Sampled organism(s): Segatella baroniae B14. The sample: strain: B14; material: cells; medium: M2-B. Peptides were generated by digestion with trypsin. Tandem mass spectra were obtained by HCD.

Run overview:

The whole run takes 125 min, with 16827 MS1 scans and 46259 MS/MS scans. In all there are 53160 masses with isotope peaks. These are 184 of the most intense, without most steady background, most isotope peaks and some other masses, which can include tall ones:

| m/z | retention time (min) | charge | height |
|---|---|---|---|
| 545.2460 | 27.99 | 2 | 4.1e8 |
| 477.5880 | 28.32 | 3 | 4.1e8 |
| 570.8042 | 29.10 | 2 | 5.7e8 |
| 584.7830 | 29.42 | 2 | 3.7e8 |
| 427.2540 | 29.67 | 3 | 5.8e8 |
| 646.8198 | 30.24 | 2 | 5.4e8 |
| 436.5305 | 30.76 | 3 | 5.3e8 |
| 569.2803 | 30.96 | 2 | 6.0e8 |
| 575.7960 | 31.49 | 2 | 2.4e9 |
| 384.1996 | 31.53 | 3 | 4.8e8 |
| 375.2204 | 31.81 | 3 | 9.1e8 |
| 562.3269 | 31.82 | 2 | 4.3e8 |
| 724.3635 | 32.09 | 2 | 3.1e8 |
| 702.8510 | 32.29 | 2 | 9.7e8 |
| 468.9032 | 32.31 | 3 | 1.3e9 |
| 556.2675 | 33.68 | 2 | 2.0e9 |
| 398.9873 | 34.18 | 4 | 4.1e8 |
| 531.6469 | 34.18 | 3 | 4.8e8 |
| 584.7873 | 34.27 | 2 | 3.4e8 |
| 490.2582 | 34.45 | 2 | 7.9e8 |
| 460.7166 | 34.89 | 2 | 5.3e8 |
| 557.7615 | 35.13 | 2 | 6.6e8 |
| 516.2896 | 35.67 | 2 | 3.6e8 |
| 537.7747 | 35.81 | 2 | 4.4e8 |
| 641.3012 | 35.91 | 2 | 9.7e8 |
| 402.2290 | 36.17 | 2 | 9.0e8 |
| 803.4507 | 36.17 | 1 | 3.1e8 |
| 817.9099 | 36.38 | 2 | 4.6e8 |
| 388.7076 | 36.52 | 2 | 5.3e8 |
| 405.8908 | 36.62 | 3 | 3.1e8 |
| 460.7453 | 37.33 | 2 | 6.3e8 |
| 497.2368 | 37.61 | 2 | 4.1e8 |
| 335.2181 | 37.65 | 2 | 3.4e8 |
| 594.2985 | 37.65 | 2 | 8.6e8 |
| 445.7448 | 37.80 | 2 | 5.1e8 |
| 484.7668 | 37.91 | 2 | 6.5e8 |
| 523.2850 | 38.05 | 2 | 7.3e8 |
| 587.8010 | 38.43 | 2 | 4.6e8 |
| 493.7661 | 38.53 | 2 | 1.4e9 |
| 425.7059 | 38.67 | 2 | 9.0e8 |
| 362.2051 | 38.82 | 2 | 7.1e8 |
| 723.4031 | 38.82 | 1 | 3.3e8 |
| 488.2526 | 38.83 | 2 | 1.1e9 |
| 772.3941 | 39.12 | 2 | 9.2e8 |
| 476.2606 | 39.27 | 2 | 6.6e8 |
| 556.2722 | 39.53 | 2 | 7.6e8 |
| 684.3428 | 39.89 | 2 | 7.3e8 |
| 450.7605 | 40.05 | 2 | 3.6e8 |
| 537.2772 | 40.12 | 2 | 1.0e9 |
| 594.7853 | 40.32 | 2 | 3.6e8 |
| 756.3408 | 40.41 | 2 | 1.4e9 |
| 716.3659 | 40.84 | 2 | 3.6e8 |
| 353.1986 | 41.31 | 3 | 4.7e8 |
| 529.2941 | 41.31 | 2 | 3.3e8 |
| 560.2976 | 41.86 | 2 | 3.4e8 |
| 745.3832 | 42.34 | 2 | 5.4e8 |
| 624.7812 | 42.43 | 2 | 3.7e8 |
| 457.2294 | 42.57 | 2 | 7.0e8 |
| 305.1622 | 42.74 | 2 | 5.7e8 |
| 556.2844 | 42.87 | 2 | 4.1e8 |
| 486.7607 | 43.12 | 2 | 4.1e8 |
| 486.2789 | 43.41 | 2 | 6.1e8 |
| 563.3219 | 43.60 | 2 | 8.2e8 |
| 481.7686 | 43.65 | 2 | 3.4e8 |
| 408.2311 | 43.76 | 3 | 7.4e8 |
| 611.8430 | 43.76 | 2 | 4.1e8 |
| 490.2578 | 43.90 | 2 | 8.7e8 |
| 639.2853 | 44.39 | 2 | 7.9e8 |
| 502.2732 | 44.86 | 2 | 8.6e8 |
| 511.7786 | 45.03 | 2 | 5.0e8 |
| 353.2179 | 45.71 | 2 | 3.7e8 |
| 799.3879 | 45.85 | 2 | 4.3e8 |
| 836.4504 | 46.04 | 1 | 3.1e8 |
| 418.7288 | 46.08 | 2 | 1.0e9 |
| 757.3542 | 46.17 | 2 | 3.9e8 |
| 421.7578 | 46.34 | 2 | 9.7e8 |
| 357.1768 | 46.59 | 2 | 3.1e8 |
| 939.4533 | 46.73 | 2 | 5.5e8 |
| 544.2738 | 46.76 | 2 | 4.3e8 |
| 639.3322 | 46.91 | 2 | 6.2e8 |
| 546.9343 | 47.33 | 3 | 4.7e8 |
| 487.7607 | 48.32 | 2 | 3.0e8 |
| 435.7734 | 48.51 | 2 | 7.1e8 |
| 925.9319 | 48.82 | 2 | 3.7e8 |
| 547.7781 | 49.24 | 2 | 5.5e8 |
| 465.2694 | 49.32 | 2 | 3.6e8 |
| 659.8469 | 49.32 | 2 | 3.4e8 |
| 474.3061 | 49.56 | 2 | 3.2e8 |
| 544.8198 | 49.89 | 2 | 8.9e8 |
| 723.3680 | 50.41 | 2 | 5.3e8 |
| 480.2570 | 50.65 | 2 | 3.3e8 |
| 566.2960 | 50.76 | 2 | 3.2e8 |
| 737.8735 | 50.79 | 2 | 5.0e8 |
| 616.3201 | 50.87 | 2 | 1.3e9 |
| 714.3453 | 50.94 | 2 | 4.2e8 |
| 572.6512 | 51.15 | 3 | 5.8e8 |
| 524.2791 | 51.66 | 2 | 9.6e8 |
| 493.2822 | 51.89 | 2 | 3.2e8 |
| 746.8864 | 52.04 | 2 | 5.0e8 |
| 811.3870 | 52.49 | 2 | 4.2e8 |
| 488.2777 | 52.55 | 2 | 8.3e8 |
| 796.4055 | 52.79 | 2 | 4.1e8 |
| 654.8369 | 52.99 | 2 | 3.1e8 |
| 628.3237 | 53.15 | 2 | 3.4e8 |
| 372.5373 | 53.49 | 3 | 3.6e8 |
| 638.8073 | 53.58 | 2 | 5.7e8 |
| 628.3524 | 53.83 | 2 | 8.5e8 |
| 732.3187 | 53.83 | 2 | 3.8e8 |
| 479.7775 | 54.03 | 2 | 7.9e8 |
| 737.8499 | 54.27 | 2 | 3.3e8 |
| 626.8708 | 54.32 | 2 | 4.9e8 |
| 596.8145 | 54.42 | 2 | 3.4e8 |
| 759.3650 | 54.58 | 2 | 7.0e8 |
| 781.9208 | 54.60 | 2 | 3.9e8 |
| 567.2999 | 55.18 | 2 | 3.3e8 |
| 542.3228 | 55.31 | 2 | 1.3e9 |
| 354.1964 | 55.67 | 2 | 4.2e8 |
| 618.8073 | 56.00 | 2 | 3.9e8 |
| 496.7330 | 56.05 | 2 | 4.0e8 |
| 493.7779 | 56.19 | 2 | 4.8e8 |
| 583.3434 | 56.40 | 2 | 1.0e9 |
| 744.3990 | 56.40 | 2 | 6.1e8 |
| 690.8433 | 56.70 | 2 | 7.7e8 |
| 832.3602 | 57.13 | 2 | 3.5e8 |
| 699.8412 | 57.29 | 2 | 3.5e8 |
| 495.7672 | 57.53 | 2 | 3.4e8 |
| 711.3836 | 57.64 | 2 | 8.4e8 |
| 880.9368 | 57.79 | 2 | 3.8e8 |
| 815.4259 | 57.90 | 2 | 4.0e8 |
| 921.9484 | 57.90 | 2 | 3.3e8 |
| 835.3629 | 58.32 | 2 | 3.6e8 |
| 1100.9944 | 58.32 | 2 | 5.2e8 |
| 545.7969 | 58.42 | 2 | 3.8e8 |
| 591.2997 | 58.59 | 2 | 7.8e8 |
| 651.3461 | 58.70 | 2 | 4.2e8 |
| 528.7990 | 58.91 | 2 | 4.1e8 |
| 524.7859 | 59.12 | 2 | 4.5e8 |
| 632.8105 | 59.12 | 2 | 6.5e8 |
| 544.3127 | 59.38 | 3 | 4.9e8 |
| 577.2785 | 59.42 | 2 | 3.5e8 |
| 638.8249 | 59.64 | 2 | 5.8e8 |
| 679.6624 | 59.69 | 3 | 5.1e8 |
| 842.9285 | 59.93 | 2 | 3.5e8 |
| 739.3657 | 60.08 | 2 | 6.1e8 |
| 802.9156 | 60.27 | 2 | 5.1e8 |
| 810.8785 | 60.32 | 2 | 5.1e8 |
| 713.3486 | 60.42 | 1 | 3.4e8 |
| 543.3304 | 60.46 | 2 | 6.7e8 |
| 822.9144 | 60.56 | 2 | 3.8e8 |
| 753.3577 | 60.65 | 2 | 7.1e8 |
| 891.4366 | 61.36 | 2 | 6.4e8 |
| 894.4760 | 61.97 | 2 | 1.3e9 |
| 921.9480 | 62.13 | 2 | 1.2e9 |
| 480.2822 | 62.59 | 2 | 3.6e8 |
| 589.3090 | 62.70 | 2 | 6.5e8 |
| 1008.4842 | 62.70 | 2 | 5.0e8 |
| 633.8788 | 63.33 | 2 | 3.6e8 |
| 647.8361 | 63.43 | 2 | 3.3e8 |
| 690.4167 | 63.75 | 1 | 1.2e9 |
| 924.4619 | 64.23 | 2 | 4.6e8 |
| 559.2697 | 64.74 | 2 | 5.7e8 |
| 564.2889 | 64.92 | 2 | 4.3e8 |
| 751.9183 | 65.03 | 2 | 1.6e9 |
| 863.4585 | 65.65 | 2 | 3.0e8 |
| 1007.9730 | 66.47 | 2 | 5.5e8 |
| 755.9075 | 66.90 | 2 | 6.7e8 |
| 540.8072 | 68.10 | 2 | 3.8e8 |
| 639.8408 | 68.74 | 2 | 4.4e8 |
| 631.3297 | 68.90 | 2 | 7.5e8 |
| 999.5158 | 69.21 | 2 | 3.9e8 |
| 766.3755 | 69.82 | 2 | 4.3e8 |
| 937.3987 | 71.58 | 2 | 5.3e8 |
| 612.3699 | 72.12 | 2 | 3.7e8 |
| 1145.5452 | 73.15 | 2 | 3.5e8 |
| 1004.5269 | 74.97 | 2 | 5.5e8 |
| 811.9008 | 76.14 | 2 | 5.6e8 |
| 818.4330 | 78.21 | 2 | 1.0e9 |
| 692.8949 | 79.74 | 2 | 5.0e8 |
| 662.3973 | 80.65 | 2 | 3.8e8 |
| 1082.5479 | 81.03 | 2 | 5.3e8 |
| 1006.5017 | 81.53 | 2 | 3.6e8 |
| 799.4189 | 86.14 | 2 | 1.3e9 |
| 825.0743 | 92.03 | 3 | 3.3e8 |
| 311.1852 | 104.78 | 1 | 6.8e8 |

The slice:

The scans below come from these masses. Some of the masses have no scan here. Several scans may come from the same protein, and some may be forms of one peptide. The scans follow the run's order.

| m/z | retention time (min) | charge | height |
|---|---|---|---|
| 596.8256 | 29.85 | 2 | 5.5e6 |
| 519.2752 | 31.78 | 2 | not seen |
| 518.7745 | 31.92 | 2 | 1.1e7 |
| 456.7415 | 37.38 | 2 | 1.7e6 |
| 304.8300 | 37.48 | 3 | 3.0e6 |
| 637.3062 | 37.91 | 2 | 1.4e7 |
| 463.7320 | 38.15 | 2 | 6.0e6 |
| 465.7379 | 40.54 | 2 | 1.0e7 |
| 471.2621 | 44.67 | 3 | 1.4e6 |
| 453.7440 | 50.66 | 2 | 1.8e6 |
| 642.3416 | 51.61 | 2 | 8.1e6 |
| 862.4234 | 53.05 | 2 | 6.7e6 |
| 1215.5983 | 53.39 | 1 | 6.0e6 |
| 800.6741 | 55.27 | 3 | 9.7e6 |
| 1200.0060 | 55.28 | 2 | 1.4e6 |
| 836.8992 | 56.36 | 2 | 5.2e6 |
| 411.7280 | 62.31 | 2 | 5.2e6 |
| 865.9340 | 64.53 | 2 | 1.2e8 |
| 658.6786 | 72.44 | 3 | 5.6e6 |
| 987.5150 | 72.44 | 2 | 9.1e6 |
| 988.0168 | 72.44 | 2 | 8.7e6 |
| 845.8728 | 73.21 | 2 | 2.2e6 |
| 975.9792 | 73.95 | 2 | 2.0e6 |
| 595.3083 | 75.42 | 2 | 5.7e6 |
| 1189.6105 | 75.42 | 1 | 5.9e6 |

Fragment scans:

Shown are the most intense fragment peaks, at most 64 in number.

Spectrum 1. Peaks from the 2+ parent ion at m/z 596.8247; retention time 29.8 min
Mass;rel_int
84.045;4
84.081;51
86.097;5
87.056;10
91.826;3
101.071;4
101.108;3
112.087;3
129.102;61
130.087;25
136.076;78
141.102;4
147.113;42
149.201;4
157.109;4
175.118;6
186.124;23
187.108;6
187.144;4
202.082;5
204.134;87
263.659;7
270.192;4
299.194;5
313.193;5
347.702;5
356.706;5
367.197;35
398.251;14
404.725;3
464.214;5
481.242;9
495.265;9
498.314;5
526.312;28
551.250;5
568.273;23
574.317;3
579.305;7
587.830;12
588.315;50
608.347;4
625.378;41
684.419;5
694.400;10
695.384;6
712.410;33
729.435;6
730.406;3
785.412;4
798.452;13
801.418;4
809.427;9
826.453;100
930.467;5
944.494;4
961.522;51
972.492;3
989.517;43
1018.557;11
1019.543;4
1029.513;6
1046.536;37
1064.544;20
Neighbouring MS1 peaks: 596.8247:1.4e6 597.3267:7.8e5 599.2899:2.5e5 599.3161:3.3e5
Peaks accounted for: 826.453 -> b7, 204.134 -> y2, 136.076 -> imm(Y), 129.102 -> y1-H2O, 84.081 -> imm(K-NH3), 961.522 -> a8, 588.315 -> precursor-NH3^2, 989.517 -> b8, 147.113 -> y1, 625.378 -> b5, 1046.536 -> b9, 367.197 -> y3, 712.410 -> b6, 526.312 -> b4, 130.087 -> y1-NH3, 568.273 -> y5, 186.124 -> y2-H2O, 398.251 -> b3, 694.400 -> b6-H2O, 87.056 -> imm(N), 495.265 -> b8^2, 481.242 -> y4, 809.427 -> b7-NH3, 187.108 -> y2-NH3, 1029.513 -> b9-NH3, 695.384 -> b6-NH3, 202.082 -> int(SN), 86.097 -> imm(L/I), 347.702 -> b6-H2O^2, 313.193 -> b5^2, 684.419 -> a6, 356.706 -> b6^2, 551.250 -> y5-NH3, 498.314 -> a4, 464.214 -> y4-NH3, 608.347 -> b5-NH3, 270.192 -> b2, 84.045 -> imm(Q-NH3), 101.071 -> imm(Q), 101.108 -> imm(K), 112.087 -> imm(R-NH3), 972.492 -> b8-NH3, 404.725 -> b7-H2O^2
Sequence: RLQQVSNYGK
Conf.: confident
Close rivals: none

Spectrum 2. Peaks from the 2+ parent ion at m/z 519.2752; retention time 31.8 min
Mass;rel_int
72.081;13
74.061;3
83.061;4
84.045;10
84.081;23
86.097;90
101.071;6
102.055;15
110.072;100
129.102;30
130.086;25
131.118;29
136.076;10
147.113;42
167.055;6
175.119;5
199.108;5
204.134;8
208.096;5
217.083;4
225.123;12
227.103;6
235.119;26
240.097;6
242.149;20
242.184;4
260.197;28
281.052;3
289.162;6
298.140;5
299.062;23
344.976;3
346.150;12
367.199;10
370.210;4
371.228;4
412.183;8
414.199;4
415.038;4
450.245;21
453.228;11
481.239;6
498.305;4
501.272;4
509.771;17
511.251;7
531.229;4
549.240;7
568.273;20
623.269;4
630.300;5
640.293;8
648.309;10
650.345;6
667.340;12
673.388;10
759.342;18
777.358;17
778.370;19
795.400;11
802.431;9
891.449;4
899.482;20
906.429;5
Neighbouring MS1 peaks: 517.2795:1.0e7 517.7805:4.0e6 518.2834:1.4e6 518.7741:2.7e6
Peaks accounted for: 86.097 -> imm(L/I), 147.113 -> y1, 129.102 -> y1-H2O, 130.086 -> y1-NH3, 84.081 -> imm(K-NH3), 242.149 -> b2, 568.273 -> y5, 778.370 -> y7-NH3, 509.771 -> precursor-H2O^2, 72.081 -> imm(V), 667.340 -> y6, 225.123 -> b2-NH3, 795.400 -> y7, 453.228 -> y8-H2O^2, 84.045 -> imm(Q-NH3), 136.076 -> imm(Y), 367.199 -> y3, 204.134 -> y2, 101.071 -> imm(Q), 481.239 -> y4, 906.429 -> y8-NH3, 370.210 -> b3
Sequence: LQQVSNYGK isolated at M+1
Conf.: confident
Close rivals: none

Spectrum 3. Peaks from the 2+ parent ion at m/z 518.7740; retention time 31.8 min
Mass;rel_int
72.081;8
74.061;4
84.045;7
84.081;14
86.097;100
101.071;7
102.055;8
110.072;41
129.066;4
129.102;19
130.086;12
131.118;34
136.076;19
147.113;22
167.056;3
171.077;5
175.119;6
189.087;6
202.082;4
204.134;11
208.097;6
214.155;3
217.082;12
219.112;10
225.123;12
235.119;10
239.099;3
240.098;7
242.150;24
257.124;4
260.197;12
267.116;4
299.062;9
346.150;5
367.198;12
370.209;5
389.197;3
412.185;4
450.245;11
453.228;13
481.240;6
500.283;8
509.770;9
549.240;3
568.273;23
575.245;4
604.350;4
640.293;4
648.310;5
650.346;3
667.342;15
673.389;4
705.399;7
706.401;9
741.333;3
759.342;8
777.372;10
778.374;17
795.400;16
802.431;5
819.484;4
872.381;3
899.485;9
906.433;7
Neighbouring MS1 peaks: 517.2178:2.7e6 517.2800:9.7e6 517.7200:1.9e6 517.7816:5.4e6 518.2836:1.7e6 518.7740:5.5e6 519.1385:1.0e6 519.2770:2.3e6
Relative to scan 1, the neutral mass is about 156.10 Da lighter. The peaks in common include scan 1's y1, y2, y3, y4 and y5. Moved by the same mass: that scan's b3 to 242.150 (b2 here), b4 to 370.209 (b3 here).
Peaks accounted for: 86.097 -> imm(L/I), 242.150 -> b2, 568.273 -> y5, 147.113 -> y1, 129.102 -> y1-H2O, 136.076 -> imm(Y), 778.374 -> y7-NH3, 795.400 -> y7, 667.342 -> y6, 84.081 -> imm(K-NH3), 453.228 -> y8-H2O^2, 130.086 -> y1-NH3, 367.198 -> y3, 225.123 -> b2-NH3, 204.134 -> y2, 509.770 -> precursor-H2O^2, 72.081 -> imm(V), 101.071 -> imm(Q), 84.045 -> imm(Q-NH3), 906.433 -> y8-NH3, 481.240 -> y4, 370.209 -> b3, 202.082 -> int(SN), 257.124 -> int(QQ), 389.197 -> y7-H2O^2, 214.155 -> a2
Sequence: LQQVSNYGK
Conf.: confident
Close rivals: none

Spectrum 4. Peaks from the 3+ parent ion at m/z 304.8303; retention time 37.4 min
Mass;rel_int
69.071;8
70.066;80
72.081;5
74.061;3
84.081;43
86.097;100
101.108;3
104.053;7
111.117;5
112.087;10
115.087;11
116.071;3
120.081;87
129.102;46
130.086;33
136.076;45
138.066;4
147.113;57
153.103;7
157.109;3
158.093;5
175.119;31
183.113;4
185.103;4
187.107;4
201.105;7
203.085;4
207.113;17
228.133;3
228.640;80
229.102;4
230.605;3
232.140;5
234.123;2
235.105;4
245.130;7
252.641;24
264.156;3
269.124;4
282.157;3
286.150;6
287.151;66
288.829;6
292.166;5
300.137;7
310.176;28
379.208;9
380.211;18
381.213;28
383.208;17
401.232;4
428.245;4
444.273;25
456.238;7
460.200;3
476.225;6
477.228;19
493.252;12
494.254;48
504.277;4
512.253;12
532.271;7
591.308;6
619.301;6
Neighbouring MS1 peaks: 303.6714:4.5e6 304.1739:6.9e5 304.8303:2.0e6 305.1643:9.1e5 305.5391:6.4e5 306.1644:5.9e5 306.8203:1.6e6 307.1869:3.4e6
Peaks accounted for: 120.081 -> imm(F), 70.066 -> imm(P), 287.151 -> b2-NH3, 147.113 -> y1, 129.102 -> y1-H2O, 136.076 -> imm(Y), 84.081 -> imm(K-NH3), 130.086 -> y1-NH3, 310.176 -> y2, 381.213 -> y3, 383.208 -> y6^2, 512.253 -> y4, 112.087 -> imm(R-NH3), 104.053 -> imm(M), 201.105 -> int(PM-CO), 300.137 -> int(PMA), 532.271 -> b4, 456.238 -> int(RPMA), 292.166 -> y2-H2O, 229.102 -> int(PM), 401.232 -> b3, 504.277 -> a4, 203.085 -> int(MA), 74.061 -> y1^2, 101.108 -> imm(K)
Sequence: FRPMAYK
Conf.: confident
Close rivals: none

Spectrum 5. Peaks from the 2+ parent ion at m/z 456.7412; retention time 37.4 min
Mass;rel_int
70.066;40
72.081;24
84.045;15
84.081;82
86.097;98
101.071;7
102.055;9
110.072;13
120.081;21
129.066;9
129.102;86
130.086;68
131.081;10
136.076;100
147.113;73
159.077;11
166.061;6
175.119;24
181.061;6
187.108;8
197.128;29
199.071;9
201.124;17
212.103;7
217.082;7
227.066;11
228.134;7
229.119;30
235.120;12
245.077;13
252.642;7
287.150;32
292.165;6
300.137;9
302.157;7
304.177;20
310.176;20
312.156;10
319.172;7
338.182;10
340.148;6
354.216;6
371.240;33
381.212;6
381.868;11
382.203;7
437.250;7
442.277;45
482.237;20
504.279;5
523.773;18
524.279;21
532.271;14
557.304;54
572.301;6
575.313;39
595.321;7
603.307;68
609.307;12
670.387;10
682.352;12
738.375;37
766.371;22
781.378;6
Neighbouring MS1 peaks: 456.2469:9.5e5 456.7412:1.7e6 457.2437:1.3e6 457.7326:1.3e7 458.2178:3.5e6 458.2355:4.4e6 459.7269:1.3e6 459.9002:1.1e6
Same neutral mass as scan 4, at another charge and at about the same time. The peaks in common include that scan's b4, y1, y2 and y3.
Peaks accounted for: 136.076 -> imm(Y), 129.102 -> y1-H2O, 84.081 -> imm(K-NH3), 147.113 -> y1, 130.086 -> y1-NH3, 603.307 -> b5, 70.066 -> imm(P), 575.313 -> a5, 738.375 -> a6, 287.150 -> b2-NH3, 766.371 -> b6, 120.081 -> imm(F), 310.176 -> y2, 304.177 -> b2, 532.271 -> b4, 609.307 -> y5, 300.137 -> int(PMA), 302.157 -> b5^2, 381.212 -> y3, 292.165 -> y2-H2O, 504.279 -> a4
Sequence: FRPMAYK
Conf.: probable
Close rivals: none

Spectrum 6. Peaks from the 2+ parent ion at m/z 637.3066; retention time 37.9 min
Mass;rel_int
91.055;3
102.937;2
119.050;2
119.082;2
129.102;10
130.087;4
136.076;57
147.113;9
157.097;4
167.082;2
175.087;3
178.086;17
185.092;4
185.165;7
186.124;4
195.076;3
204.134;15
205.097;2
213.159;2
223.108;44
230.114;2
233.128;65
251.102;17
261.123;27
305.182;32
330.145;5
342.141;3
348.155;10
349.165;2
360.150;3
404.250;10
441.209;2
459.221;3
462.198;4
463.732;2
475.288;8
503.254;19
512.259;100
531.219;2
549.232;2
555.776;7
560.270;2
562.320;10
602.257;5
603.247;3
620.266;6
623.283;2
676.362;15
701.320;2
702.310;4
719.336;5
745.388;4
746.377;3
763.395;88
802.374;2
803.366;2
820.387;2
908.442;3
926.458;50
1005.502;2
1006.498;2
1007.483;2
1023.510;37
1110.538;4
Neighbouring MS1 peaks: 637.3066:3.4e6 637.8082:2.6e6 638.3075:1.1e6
Peaks accounted for: 512.259 -> y10^2, 763.395 -> y8, 233.128 -> int(PY-CO), 136.076 -> imm(Y), 926.458 -> y9, 223.108 -> a2, 1023.510 -> y10, 305.182 -> y3, 261.123 -> int(PY), 503.254 -> y10-H2O^2, 251.102 -> b2, 676.362 -> y7, 204.134 -> y2, 129.102 -> y1-H2O, 404.250 -> y4, 562.320 -> y6, 348.155 -> b3, 147.113 -> y1, 475.288 -> y5, 555.776 -> y11^2, 620.266 -> int(PYSNSA), 330.145 -> b3-H2O, 157.097 -> int(SP-CO), 130.087 -> y1-NH3, 462.198 -> int(PYSN), 185.092 -> int(SP), 186.124 -> y2-H2O, 745.388 -> y8-H2O, 1110.538 -> y11, 908.442 -> y9-H2O, 360.150 -> int(SNSA), 549.232 -> int(PYSNS), 1006.498 -> y10-H2O isotope, 463.732 -> y9^2, 167.082 -> int(SP-H2O), 1005.502 -> y10-H2O
Sequence: YSPYSNSAVTGK
Conf.: confident
Close rivals: none

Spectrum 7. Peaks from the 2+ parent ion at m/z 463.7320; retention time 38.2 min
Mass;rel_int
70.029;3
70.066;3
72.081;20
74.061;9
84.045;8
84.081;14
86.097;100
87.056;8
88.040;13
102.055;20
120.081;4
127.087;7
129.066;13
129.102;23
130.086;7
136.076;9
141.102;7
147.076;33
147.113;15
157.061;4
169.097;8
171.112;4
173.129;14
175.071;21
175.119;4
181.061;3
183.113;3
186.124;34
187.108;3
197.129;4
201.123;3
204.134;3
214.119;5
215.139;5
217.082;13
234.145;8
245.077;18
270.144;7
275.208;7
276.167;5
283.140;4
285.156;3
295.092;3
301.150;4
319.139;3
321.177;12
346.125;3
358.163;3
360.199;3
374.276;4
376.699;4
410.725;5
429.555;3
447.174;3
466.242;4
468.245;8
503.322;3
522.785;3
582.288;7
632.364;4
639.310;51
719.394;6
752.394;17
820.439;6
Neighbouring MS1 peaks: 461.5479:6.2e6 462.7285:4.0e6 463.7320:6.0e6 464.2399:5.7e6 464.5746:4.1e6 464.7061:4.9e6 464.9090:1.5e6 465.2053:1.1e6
Peaks accounted for: 86.097 -> imm(L/I), 639.310 -> y6, 147.076 -> a2, 129.102 -> y1-H2O, 175.071 -> b2, 752.394 -> y7, 147.113 -> y1, 173.129 -> int(SL-CO), 84.081 -> imm(K-NH3), 321.177 -> y3, 87.056 -> imm(N), 468.245 -> y4, 234.145 -> y2, 270.144 -> b3-H2O, 582.288 -> y5, 130.086 -> y1-NH3, 157.061 -> b2-H2O, 120.081 -> imm(F), 376.699 -> y7^2, 171.112 -> int(LG), 201.123 -> int(SL), 319.139 -> int(GNF), 285.156 -> int(LGN), 183.113 -> int(SL-H2O)
Sequence: SSLGNFSSK
Conf.: confident
Close rivals: none
Likely interfering peptide: NVDELTSEEVKK (3+), giving 214.119 -> b2, 275.208 -> y2, 374.276 -> y3, 503.322 -> y4, 632.364 -> y5, 719.394 -> y6, 820.439 -> y7

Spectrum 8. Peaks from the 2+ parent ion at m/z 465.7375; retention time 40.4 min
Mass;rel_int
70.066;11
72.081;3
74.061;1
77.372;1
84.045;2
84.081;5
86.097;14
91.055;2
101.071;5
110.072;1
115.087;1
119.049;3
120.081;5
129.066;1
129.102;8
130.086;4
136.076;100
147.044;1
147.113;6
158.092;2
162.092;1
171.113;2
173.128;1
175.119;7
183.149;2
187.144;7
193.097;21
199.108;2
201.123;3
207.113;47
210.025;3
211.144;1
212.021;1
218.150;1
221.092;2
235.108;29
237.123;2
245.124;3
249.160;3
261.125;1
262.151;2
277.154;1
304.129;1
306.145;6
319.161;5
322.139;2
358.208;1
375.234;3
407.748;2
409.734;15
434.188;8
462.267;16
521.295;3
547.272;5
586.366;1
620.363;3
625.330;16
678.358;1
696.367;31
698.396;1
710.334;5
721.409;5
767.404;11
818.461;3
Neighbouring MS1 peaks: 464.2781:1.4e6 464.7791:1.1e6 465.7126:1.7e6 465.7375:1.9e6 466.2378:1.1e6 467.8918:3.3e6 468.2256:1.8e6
Peaks accounted for: 136.076 -> imm(Y), 207.113 -> a2, 696.367 -> y6, 235.108 -> b2, 625.330 -> y5, 462.267 -> y4, 86.097 -> imm(L/I), 767.404 -> y7, 175.119 -> y1, 306.145 -> b3, 245.124 -> y2-NH3, 201.123 -> int(SI), 375.234 -> y3, 262.151 -> y2, 322.139 -> int(AYS), 158.092 -> y1-NH3, 678.358 -> y6-H2O, 173.128 -> int(SI-CO), 358.208 -> y3-NH3, 304.129 -> int(AYS-H2O)
Sequence: YAAYSISR
Conf.: confident
Close rivals: none

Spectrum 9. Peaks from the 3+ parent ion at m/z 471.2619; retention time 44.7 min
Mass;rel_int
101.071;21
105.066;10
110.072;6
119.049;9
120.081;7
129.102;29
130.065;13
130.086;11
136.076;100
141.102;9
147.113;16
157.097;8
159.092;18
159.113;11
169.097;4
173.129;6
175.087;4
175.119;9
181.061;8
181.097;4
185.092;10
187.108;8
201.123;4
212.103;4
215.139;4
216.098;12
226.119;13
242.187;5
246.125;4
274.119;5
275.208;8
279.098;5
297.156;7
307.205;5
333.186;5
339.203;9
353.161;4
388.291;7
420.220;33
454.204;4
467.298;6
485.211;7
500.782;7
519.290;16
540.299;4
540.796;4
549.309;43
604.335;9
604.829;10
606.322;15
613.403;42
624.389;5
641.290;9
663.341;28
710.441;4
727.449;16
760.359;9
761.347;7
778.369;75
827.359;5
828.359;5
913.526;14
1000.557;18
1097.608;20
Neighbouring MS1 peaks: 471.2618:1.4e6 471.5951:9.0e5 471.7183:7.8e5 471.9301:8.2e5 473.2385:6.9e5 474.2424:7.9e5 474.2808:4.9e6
Peaks accounted for: 549.309 -> y9^2, 613.403 -> y5, 129.102 -> y1-H2O, 101.071 -> imm(Q), 1097.608 -> y9, 159.092 -> imm(W), 1000.557 -> y8, 727.449 -> y6, 147.113 -> y1, 913.526 -> y7, 130.086 -> y1-NH3, 159.113 -> a2, 604.829 -> y10-NH3^2, 339.203 -> int(PQL), 604.335 -> y10-H2O^2, 275.208 -> y2, 187.108 -> b2, 485.211 -> int(PSWN), 388.291 -> y3, 297.156 -> b3-H2O, 500.782 -> y8^2, 467.298 -> int(PQLK), 307.205 -> y5^2, 169.097 -> b2-H2O, 540.796 -> y9-NH3^2, 540.299 -> y9-H2O^2
Sequence: VSQPSWNPQLKK
Conf.: confident
Close rivals: none

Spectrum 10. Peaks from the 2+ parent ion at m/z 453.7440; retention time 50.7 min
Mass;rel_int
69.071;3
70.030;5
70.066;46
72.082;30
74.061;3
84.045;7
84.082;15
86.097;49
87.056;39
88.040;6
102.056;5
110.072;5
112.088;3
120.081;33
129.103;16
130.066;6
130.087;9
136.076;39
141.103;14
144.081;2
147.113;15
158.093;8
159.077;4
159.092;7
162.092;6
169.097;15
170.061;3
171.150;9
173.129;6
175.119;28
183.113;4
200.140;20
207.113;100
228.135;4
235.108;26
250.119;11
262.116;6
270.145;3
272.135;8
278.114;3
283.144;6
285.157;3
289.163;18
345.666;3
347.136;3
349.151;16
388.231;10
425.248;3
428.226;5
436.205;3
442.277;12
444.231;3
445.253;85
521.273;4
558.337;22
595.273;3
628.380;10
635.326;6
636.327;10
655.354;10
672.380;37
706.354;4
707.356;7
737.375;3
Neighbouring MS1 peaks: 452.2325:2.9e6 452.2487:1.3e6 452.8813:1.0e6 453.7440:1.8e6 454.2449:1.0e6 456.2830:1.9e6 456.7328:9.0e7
Peaks accounted for: 207.113 -> a2, 445.253 -> y5, 86.097 -> imm(L/I), 87.056 -> imm(N), 672.380 -> y7, 120.081 -> imm(F), 72.082 -> imm(V), 175.119 -> y1, 235.108 -> b2, 558.337 -> y6, 200.140 -> int(NI-CO), 289.163 -> y3, 349.151 -> b3, 388.231 -> y4, 655.354 -> y7-NH3, 272.135 -> y3-NH3, 158.093 -> y1-NH3, 428.226 -> y5-NH3, 228.135 -> int(NI), 285.157 -> int(NIG), 112.088 -> imm(R-NH3)
Sequence: SFNIGVGGR
Conf.: confident
Close rivals: none

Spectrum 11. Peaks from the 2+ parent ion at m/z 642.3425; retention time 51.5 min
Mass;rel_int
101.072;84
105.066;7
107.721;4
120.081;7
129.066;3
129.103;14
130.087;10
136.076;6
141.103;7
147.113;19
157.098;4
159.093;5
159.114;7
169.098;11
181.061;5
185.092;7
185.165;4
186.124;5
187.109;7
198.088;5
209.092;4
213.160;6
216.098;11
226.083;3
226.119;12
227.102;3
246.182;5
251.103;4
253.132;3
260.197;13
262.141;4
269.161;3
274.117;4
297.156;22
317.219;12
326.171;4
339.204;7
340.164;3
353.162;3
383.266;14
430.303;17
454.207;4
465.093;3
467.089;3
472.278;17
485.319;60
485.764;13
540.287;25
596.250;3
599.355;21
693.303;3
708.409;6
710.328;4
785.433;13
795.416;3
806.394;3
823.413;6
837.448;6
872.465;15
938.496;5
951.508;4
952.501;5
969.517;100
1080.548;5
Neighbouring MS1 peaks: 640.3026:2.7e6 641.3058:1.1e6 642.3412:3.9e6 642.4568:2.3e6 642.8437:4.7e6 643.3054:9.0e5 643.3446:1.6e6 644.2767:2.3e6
Against scan 9, this peptide measures about 128.09 Da lighter. Recurring here: that scan's b2 and y1. Shifted by that mass: that scan's y3 to 260.197 (y2 here), y6 to 599.355 (y5 here), y7 to 785.433 (y6 here), y8 to 872.465 (y7 here), y9 to 969.517 (y8 here).
Peaks accounted for: 969.517 -> y8, 101.072 -> imm(Q), 540.287 -> y9-H2O^2, 297.156 -> b3-H2O, 599.355 -> y5, 147.113 -> y1, 872.465 -> y7, 129.103 -> y1-H2O, 785.433 -> y6, 260.197 -> y2, 169.098 -> b2-H2O, 130.087 -> y1-NH3, 339.204 -> int(PQL), 159.114 -> a2, 187.109 -> b2, 159.093 -> imm(W), 1080.548 -> y9-NH3, 710.328 -> int(PSWNPQ), 951.508 -> y8-H2O, 340.164 -> int(NPQ)
Sequence: VSQPSWNPQLK
Conf.: confident
Close rivals: none

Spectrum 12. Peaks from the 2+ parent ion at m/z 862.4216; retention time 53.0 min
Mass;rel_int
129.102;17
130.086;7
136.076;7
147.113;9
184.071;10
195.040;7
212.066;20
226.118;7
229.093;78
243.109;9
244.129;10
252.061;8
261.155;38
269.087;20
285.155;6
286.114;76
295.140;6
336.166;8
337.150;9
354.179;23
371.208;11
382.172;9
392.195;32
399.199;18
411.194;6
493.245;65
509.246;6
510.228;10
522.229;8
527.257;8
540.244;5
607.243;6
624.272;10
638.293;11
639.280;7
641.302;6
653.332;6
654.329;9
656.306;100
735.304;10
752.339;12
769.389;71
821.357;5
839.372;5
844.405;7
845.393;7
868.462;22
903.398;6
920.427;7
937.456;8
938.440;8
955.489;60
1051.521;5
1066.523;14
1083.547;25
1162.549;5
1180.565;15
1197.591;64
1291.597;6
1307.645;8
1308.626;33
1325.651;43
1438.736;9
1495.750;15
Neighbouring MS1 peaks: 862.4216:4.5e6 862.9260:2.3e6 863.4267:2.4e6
Peaks accounted for: 656.306 -> y5, 229.093 -> b2, 286.114 -> b3, 769.389 -> y6, 493.245 -> y4, 1197.591 -> y10, 955.489 -> y8, 1325.651 -> y11, 261.155 -> y2, 1308.626 -> y11-NH3, 392.195 -> y3, 1083.547 -> y9, 868.462 -> y7, 212.066 -> b2-NH3, 269.087 -> b3-NH3, 399.199 -> b4, 129.102 -> y1-H2O, 1495.750 -> y13, 1180.565 -> y10-NH3, 1066.523 -> y9-NH3, 638.293 -> y5-H2O, 624.272 -> b6-NH3, 244.129 -> y2-NH3, 510.228 -> b5-NH3, 243.109 -> int(QN), 1438.736 -> y12, 382.172 -> b4-NH3, 147.113 -> y1, 654.329 -> y11-H2O^2, 938.440 -> b9-NH3, 937.456 -> b9-H2O, 1307.645 -> y11-H2O, 527.257 -> b5, 639.280 -> y5-NH3, 136.076 -> imm(Y), 130.086 -> y1-NH3, 641.302 -> b6, 285.155 -> int(NGL), 509.246 -> b5-H2O, 1051.521 -> b10-NH3
Sequence: NNGLQNQSVIYTMNK
Conf.: confident
Close rivals: none

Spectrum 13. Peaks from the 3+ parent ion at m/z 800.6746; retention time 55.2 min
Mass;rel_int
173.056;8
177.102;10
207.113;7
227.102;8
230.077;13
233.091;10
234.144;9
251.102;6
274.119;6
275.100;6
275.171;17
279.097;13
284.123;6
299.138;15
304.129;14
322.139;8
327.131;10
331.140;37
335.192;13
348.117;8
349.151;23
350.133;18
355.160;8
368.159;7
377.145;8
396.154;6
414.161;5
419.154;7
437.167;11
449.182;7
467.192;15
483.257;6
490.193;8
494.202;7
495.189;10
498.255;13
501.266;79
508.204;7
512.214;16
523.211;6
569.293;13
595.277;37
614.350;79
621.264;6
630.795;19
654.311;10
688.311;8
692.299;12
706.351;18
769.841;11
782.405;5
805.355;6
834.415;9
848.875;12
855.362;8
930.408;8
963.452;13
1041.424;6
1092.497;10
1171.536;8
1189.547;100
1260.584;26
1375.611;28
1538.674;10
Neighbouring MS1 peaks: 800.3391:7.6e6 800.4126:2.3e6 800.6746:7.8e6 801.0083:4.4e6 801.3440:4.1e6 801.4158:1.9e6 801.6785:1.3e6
Peaks accounted for: 1189.547 -> y10, 595.277 -> y10^2, 1375.611 -> y12, 1260.584 -> y11, 349.151 -> a4, 630.795 -> y11^2, 350.133 -> int(AYD), 706.351 -> y6, 299.138 -> int(YY-CO), 304.129 -> int(YSA-H2O), 498.255 -> y4, 279.097 -> int(YD), 569.293 -> y5, 335.192 -> y3, 230.077 -> b3, 963.452 -> y8, 848.875 -> y15^2, 692.299 -> int(PEEQHA), 437.167 -> int(SAYD), 769.841 -> y13^2, 1538.674 -> y13, 233.091 -> int(YS-H2O), 1092.497 -> y9, 327.131 -> int(YY), 834.415 -> y7, 234.144 -> y2, 377.145 -> b4, 930.408 -> y16^2, 1171.536 -> y10-H2O, 227.102 -> int(PE), 688.311 -> y12^2, 322.139 -> int(YSA), 173.056 -> b2, 368.159 -> int(GFY), 284.123 -> int(DAP), 805.355 -> y14^2, 621.264 -> int(PEEQH), 251.102 -> int(YS)
Sequence: GDGFYYSAYDAPEEQHAYTSK isolated at M+1
Conf.: confident
Close rivals: none

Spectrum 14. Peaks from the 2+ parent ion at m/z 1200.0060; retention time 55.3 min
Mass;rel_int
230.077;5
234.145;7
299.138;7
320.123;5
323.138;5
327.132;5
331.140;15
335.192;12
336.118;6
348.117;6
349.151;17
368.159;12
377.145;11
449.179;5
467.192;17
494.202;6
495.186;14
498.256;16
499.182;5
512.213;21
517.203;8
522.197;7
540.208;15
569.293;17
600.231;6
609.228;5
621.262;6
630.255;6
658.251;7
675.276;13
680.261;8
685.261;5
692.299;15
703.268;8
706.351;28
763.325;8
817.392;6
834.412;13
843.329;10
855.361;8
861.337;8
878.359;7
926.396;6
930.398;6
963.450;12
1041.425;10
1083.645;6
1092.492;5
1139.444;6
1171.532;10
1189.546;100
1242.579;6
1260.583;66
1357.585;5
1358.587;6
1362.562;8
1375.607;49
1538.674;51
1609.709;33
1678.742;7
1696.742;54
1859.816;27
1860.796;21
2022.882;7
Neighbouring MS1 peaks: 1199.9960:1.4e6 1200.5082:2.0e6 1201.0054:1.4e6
Peaks accounted for: 1189.546 -> y10, 1260.583 -> y11, 1696.742 -> y15, 1538.674 -> y13, 1375.607 -> y12, 1609.709 -> y14, 706.351 -> y6, 1859.816 -> y16, 512.213 -> a5, 569.293 -> y5, 349.151 -> a4, 498.256 -> y4, 540.208 -> b5, 692.299 -> int(PEEQHA), 675.276 -> a6, 834.412 -> y7, 335.192 -> y3, 368.159 -> int(GFY), 963.450 -> y8, 377.145 -> b4, 843.329 -> b8-H2O, 1171.532 -> y10-H2O, 861.337 -> b8, 703.268 -> b6, 2022.882 -> y17, 522.197 -> b5-H2O, 234.145 -> y2, 299.138 -> int(YY-CO), 1678.742 -> y15-H2O, 1358.587 -> y12-NH3, 621.262 -> int(PEEQH), 1242.579 -> y11-H2O, 930.398 -> y16^2, 230.077 -> b3, 327.132 -> int(YY), 1092.492 -> y9, 320.123 -> int(DGF), 685.261 -> b6-H2O
Sequence: GDGFYYSAYDAPEEQHAYTSK
Conf.: confident
Close rivals: none

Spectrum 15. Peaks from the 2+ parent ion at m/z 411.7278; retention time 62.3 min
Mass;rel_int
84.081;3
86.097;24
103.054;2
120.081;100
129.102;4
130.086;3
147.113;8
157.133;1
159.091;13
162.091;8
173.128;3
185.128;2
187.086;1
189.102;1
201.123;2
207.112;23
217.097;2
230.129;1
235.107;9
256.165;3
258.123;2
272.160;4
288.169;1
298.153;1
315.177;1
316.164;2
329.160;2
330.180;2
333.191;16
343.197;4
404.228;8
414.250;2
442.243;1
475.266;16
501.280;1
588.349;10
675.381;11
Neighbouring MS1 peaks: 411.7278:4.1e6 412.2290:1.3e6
Peaks accounted for: 120.081 -> imm(F), 86.097 -> imm(L/I), 207.112 -> a2, 475.266 -> y4, 333.191 -> y2, 159.091 -> imm(W), 675.381 -> y6, 588.349 -> y5, 235.107 -> b2, 147.113 -> y1, 404.228 -> y3, 343.197 -> int(SIAA), 272.160 -> int(SIA), 129.102 -> y1-H2O, 256.165 -> int(IAA), 173.128 -> int(SI-CO), 130.086 -> y1-NH3, 84.081 -> imm(K-NH3), 258.123 -> int(AW), 217.097 -> b2-H2O, 201.123 -> int(SI), 185.128 -> int(IA), 330.180 -> b3-H2O, 316.164 -> y2-NH3, 329.160 -> int(AAW), 230.129 -> int(AW-CO), 157.133 -> int(IA-CO), 442.243 -> int(IAAW)
Sequence: FSIAAWK
Conf.: confident
Close rivals: none

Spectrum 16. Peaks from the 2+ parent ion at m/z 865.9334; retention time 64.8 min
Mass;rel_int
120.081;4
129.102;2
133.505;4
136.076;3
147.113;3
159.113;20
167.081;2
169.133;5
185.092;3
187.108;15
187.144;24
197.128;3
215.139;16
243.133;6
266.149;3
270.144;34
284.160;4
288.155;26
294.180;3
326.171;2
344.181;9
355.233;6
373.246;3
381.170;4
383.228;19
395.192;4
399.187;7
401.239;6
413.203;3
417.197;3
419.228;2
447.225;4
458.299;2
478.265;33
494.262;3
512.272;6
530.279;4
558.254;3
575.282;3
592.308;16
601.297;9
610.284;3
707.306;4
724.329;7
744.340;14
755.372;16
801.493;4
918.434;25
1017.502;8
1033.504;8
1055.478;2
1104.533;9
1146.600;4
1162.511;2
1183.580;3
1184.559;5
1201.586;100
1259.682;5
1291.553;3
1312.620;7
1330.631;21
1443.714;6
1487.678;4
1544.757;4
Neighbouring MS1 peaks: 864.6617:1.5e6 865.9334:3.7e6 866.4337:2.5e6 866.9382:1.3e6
Peaks accounted for: 1201.586 -> y10, 270.144 -> b3-H2O, 478.265 -> y4, 288.155 -> b3, 918.434 -> y7, 187.144 -> int(TI-CO), 1330.631 -> y11, 159.113 -> a2, 383.228 -> b4-H2O, 755.372 -> y6, 215.139 -> int(TI), 592.308 -> y5, 187.108 -> b2, 1104.533 -> y9, 601.297 -> y10^2, 344.181 -> int(TIE), 1017.502 -> y8, 1312.620 -> y11-H2O, 724.329 -> int(PSVYYN), 512.272 -> b5-H2O, 243.133 -> int(IE), 401.239 -> b4, 1443.714 -> y12, 1184.559 -> y10-NH3, 530.279 -> b5, 284.160 -> int(PSV), 1544.757 -> y13, 120.081 -> imm(F), 447.225 -> int(PSVY), 1183.580 -> y10-H2O, 413.203 -> int(EPSV), 136.076 -> imm(Y), 197.128 -> int(TI-H2O), 147.113 -> y1, 294.180 -> y2, 266.149 -> int(PSV-H2O), 610.284 -> int(PSVYY), 185.092 -> int(PS), 373.246 -> a4, 575.282 -> y5-NH3, 167.081 -> int(PS-H2O), 129.102 -> y1-H2O, 326.171 -> int(TIE-H2O)
Sequence: SVTIEPSVYYNPSFK
Conf.: confident
Close rivals: none

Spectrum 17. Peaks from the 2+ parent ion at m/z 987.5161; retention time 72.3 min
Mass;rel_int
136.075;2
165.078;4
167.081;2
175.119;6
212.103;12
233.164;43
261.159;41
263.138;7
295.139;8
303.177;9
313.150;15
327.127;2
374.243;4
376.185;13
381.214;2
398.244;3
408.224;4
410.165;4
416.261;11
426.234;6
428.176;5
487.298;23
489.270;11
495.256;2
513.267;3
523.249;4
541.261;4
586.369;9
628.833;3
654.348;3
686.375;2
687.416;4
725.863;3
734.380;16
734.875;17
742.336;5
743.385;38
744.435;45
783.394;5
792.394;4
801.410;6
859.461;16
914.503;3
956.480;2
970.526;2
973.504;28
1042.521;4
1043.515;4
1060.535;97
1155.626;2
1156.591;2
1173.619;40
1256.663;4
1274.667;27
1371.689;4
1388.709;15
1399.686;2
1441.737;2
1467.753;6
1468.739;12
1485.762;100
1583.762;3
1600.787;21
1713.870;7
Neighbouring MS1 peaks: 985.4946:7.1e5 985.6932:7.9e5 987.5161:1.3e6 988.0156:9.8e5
Peaks accounted for: 1485.762 -> y14, 1060.535 -> y10, 744.435 -> y7, 233.164 -> a2, 261.159 -> b2, 1173.619 -> y11, 743.385 -> y14^2, 973.504 -> y9, 1274.667 -> y12, 487.298 -> y4, 1600.787 -> y15, 734.875 -> y14-NH3^2, 859.461 -> y8, 734.380 -> y14-H2O^2, 1388.709 -> y13, 313.150 -> int(PNT), 376.185 -> int(FLD), 1468.739 -> y14-NH3, 212.103 -> int(PN), 489.270 -> b4, 416.261 -> y3, 303.177 -> y2, 586.369 -> y5, 295.139 -> int(PNT-H2O), 1713.870 -> y16, 801.410 -> b7, 175.119 -> y1, 1467.753 -> y14-H2O, 426.234 -> int(PNTL), 428.176 -> int(DPNT), 783.394 -> b7-H2O, 687.416 -> y6, 1043.515 -> y10-NH3, 1042.521 -> y10-H2O, 1371.689 -> y13-NH3, 374.243 -> b3, 1256.663 -> y12-H2O, 914.503 -> b8, 628.833 -> y12-H2O^2, 513.267 -> int(PNTLS), 1583.762 -> y15-NH3, 1156.591 -> y11-NH3, 956.480 -> y9-NH3, 327.127 -> int(DPN)
Sequence: LFLDPNTLSNDGTVALQR
Conf.: confident
Close rivals: none

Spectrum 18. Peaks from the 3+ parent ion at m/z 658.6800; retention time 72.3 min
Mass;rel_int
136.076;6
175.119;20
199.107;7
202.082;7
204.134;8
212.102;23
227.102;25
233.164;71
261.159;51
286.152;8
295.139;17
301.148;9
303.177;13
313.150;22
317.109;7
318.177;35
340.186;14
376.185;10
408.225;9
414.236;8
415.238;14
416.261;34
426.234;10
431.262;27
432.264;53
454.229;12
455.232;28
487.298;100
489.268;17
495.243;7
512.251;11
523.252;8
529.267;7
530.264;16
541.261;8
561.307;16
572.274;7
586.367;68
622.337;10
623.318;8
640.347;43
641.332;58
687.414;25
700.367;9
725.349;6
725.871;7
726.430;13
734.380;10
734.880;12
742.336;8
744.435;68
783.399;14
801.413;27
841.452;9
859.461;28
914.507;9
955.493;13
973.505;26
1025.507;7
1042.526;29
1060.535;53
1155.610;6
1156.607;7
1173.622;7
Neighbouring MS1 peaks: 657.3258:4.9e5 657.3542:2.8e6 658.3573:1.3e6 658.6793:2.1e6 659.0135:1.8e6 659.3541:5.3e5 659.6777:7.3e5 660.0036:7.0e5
The same neutral mass as scan 17, at another charge and at about the same time. Shared peaks include scan 17's y4, y5, y6, y7, y8, y9, y10 and y11.
Peaks accounted for: 487.298 -> y4, 233.164 -> a2, 744.435 -> y7, 586.367 -> y5, 1060.535 -> y10, 261.159 -> b2, 416.261 -> y3, 1042.526 -> y10-H2O, 859.461 -> y8, 801.413 -> b7, 973.505 -> y9, 687.414 -> y6, 212.102 -> int(PN), 313.150 -> int(PNT), 175.119 -> y1, 489.268 -> b4, 295.139 -> int(PNT-H2O), 783.399 -> b7-H2O, 303.177 -> y2, 726.430 -> y7-H2O, 955.493 -> y9-H2O, 734.880 -> y14-H2O^2 isotope, 734.380 -> y14-H2O^2, 426.234 -> int(PNTL), 376.185 -> int(FLD), 700.367 -> b6, 841.452 -> y8-H2O, 286.152 -> y2-NH3, 1156.607 -> y11-H2O isotope, 202.082 -> int(SN), 1173.622 -> y11, 317.109 -> int(SND), 1155.610 -> y11-H2O
Sequence: LFLDPNTLSNDGTVALQR
Conf.: confident
Close rivals: none

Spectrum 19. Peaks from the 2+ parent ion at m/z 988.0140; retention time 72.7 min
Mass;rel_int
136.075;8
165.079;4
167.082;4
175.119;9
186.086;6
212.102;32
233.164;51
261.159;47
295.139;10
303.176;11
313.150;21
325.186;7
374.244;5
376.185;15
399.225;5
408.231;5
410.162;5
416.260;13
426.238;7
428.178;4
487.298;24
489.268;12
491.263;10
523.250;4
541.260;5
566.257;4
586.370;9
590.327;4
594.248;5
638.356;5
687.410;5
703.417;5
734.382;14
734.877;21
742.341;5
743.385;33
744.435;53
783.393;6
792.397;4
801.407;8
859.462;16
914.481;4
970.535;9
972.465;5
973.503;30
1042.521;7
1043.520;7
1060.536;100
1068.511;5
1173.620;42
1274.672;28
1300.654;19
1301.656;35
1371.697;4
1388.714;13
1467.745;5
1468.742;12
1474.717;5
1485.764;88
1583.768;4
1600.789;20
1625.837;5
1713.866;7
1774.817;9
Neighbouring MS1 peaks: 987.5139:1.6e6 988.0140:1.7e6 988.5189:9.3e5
Peaks accounted for: 1060.536 -> y10, 1485.764 -> y14, 744.435 -> y7, 233.164 -> a2, 261.159 -> b2, 1173.620 -> y11, 743.385 -> y14^2, 212.102 -> int(PN), 973.503 -> y9, 1274.672 -> y12, 487.298 -> y4, 734.877 -> y14-NH3^2, 313.150 -> int(PNT), 1600.789 -> y15, 859.462 -> y8, 376.185 -> int(FLD), 734.382 -> y14-H2O^2, 1388.714 -> y13, 416.260 -> y3, 489.268 -> b4, 1468.742 -> y14-NH3, 303.176 -> y2, 295.139 -> int(PNT-H2O), 175.119 -> y1, 586.370 -> y5, 801.407 -> b7, 1043.520 -> y10-H2O isotope, 1042.521 -> y10-H2O, 1713.866 -> y16, 687.410 -> y6, 1467.745 -> y14-H2O, 374.244 -> b3, 428.178 -> int(DPNT), 1583.768 -> y15-NH3
Sequence: LFLDPNTLSNDGTVALQR isolated at M+1
Conf.: confident
Close rivals: none

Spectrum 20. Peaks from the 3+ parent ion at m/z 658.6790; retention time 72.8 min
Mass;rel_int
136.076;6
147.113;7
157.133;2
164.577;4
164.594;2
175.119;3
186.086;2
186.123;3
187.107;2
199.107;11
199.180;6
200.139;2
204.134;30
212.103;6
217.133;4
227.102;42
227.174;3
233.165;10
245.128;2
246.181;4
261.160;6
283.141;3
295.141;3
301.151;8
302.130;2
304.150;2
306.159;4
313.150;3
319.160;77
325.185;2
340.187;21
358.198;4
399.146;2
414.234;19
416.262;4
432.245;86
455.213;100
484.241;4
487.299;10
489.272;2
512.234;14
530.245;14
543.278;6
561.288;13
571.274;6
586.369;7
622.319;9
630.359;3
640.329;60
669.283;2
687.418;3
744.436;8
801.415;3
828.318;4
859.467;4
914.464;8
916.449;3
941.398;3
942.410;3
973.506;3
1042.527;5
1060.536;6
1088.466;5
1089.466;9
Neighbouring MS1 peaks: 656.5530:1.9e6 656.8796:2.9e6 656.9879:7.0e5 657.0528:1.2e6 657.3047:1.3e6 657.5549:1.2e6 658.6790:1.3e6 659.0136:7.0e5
Same neutral mass as scan 17, in a different charge state and at about the same time. Recurring here: that scan's y3, y4, y5, y6, y7, y8, y9 and y10.
Peaks accounted for: 487.299 -> y4, 233.165 -> a2, 744.436 -> y7, 586.369 -> y5, 1060.536 -> y10, 261.160 -> b2, 1042.527 -> y10-H2O, 859.467 -> y8, 416.262 -> y3, 801.415 -> b7, 973.506 -> y9, 175.119 -> y1, 687.418 -> y6, 489.272 -> b4
Sequence: LFLDPNTLSNDGTVALQR
Conf.: probable
Close rivals: none

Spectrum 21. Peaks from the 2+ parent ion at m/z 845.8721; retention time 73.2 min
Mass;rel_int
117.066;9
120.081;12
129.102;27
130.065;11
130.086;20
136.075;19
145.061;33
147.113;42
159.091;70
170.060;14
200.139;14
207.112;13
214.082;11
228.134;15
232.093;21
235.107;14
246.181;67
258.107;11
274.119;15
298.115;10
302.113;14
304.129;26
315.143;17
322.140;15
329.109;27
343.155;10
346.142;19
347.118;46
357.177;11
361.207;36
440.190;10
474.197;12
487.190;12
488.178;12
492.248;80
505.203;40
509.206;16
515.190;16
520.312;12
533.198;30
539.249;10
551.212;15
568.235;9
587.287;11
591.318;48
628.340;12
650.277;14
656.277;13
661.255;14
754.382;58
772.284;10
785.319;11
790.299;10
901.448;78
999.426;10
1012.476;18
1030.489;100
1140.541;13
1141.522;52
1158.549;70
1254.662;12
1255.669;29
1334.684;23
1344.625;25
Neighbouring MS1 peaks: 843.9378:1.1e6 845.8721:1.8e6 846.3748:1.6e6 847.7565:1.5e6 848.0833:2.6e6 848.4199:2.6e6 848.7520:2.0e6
Peaks accounted for: 1030.489 -> y8, 492.248 -> y4, 901.448 -> y7, 1158.549 -> y9, 159.091 -> imm(W), 246.181 -> y2, 754.382 -> y6, 1141.522 -> y9-NH3, 591.318 -> y5, 347.118 -> b4, 147.113 -> y1, 505.203 -> a5, 361.207 -> y3, 145.061 -> b2, 533.198 -> b5, 129.102 -> y1-H2O, 329.109 -> b4-H2O, 1344.625 -> y10, 232.093 -> b3, 130.086 -> y1-NH3, 136.075 -> imm(Y), 346.142 -> int(VMD), 1012.476 -> y8-H2O, 315.143 -> int(WQ), 509.206 -> int(YVMD), 515.190 -> b5-H2O, 274.119 -> int(DW-CO), 302.113 -> int(DW), 661.255 -> b6, 1140.541 -> y9-H2O, 120.081 -> imm(F), 258.107 -> int(QE), 214.082 -> b3-H2O, 772.284 -> b7-H2O, 790.299 -> b7, 539.249 -> int(EFYV), 117.066 -> a2, 568.235 -> int(QEFY)
Sequence: SGSDWQEFYVMDVK
Conf.: confident
Close rivals: none

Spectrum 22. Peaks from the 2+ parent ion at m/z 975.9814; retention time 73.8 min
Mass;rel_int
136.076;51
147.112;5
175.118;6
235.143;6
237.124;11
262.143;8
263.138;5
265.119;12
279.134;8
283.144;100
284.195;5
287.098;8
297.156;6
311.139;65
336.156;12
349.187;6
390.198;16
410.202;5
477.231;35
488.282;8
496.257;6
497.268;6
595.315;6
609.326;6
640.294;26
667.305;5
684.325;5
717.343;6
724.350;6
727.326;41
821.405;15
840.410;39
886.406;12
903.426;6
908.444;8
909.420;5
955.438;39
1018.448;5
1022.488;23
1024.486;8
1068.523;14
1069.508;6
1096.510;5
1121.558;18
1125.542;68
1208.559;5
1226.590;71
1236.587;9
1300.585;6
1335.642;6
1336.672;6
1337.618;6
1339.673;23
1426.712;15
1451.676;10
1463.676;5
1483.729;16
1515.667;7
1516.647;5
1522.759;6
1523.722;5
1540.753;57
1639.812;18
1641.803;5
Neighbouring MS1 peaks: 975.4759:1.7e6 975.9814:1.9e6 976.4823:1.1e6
Peaks accounted for: 283.144 -> a2, 1226.590 -> y12, 1125.542 -> y11, 311.139 -> b2, 1540.753 -> y16, 136.076 -> imm(Y), 727.326 -> y7, 840.410 -> y8, 955.438 -> y9, 477.231 -> y5, 640.294 -> y6, 1339.673 -> y13, 1639.812 -> y17, 390.198 -> y4, 1483.729 -> y15, 1426.712 -> y14, 1068.523 -> y10, 262.143 -> y2, 235.143 -> int(YV-CO), 147.112 -> y1, 1523.722 -> y16-NH3, 263.138 -> int(YV)
Sequence: FYVGGSLTGLDLSYSGADK isolated at M+1
Conf.: confident
Close rivals: none

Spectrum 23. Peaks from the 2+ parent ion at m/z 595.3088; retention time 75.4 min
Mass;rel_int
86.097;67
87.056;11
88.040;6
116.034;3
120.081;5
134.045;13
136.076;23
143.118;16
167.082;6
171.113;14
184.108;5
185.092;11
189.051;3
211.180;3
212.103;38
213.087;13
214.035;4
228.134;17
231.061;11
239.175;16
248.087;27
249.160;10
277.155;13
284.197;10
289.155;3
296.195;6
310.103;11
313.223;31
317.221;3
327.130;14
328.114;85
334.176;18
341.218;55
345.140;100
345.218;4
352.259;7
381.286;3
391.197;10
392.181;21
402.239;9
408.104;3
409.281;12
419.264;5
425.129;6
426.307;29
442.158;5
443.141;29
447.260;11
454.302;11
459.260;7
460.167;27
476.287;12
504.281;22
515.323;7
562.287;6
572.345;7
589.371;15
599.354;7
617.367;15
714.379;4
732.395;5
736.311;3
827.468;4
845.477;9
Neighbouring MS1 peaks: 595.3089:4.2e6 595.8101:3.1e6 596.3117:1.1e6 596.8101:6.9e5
Peaks accounted for: 345.140 -> y3, 328.114 -> y3-NH3, 86.097 -> imm(L/I), 341.218 -> b4, 212.103 -> int(PN), 313.223 -> a4, 443.141 -> y4-NH3, 426.307 -> a5, 460.167 -> y4, 248.087 -> y2, 136.076 -> imm(Y), 392.181 -> int(YLD), 334.176 -> int(GIY), 228.134 -> int(GIG), 143.118 -> a2, 617.367 -> b6, 589.371 -> a6, 171.113 -> b2, 327.130 -> y3-H2O, 277.155 -> int(IY), 213.087 -> int(DP), 134.045 -> y1, 87.056 -> imm(N), 231.061 -> y2-NH3, 454.302 -> b5, 447.260 -> int(IGIY), 185.092 -> int(DP-CO), 284.197 -> b3, 249.160 -> int(IY-CO), 845.477 -> b8, 599.354 -> b6-H2O, 88.040 -> imm(D), 184.108 -> int(PN-CO), 442.158 -> y4-H2O, 827.468 -> b8-H2O, 116.034 -> y1-H2O, 736.311 -> y6
Sequence: IGIGIYLDPND
Conf.: confident
Close rivals: none

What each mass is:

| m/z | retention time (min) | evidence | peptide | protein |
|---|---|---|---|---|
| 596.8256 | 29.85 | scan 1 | RLQQVSNYGK | pep |
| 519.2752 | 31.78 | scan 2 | LQQVSNYGK isolated at M+1 | pep |
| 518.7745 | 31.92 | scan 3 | LQQVSNYGK | pep |
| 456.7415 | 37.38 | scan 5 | FRPMAYK | Outer membrane protein beta-barrel domain-containing protein (D8DZ08) |
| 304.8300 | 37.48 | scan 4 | FRPMAYK | Outer membrane protein beta-barrel domain-containing protein (D8DZ08) |
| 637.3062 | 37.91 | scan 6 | YSPYSNSAVTGK | Outer membrane protein beta-barrel domain-containing protein (D8DZ08) |
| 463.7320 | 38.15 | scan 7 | SSLGNFSSK | Outer membrane protein beta-barrel domain-containing protein (D8DZ08) |
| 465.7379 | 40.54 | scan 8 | YAAYSISR | pep |
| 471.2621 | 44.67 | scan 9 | VSQPSWNPQLKK | pep |
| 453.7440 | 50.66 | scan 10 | SFNIGVGGR | Outer membrane protein beta-barrel domain-containing protein (D8DUD8) |
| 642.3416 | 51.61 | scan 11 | VSQPSWNPQLK | pep |
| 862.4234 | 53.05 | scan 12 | NNGLQNQSVIYTMNK | pep |
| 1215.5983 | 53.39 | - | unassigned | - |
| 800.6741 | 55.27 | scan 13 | GDGFYYSAYDAPEEQHAYTSK isolated at M+1 | pep |
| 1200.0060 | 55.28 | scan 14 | GDGFYYSAYDAPEEQHAYTSK | pep |
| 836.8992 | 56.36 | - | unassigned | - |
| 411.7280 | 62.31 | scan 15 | FSIAAWK | pep |
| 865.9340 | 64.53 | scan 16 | SVTIEPSVYYNPSFK | Outer membrane protein beta-barrel domain-containing protein (D8DUD8) |
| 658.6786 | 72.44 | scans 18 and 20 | LFLDPNTLSNDGTVALQR | pep |
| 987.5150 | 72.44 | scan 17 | LFLDPNTLSNDGTVALQR | pep |
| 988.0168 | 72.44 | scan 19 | LFLDPNTLSNDGTVALQR isolated at M+1 | pep |
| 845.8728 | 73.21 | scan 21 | SGSDWQEFYVMDVK | pep |
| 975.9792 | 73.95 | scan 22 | FYVGGSLTGLDLSYSGADK isolated at M+1 | Outer membrane protein beta-barrel domain-containing protein (D8DUD8) |
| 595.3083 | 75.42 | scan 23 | IGIGIYLDPND | Outer membrane protein beta-barrel domain-containing protein (D8DUD8) |
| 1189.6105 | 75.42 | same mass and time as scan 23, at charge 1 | IGIGIYLDPND | Outer membrane protein beta-barrel domain-containing protein (D8DUD8) |

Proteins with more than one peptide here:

- Scans 1, 2, 3, 8, 9, 11, 12, 13, 14, 15, 17, 18, 19, 20 and 21: 10 peptides of prolyl oligopeptidase (pep, D8DUI0, Segatella baroniae). These scans cover residues 83-104, 110-124, 133-150, 159-180 and 194-221 of its 704 residues.
- Scans 4, 5, 6 and 7: 3 peptides of Outer membrane protein beta-barrel domain-containing protein (PBR_1913, D8DZ08, Segatella baroniae). These scans cover residues 80-88, 91-97 and 117-128 of its 177 residues.
- Scans 10, 16, 22 and 23: 4 peptides of Outer membrane protein beta-barrel domain-containing protein (PBR_0411, D8DUD8, Segatella baroniae). These scans cover residues 26-44, 81-89, 129-143 and 154-164 of its 164 residues.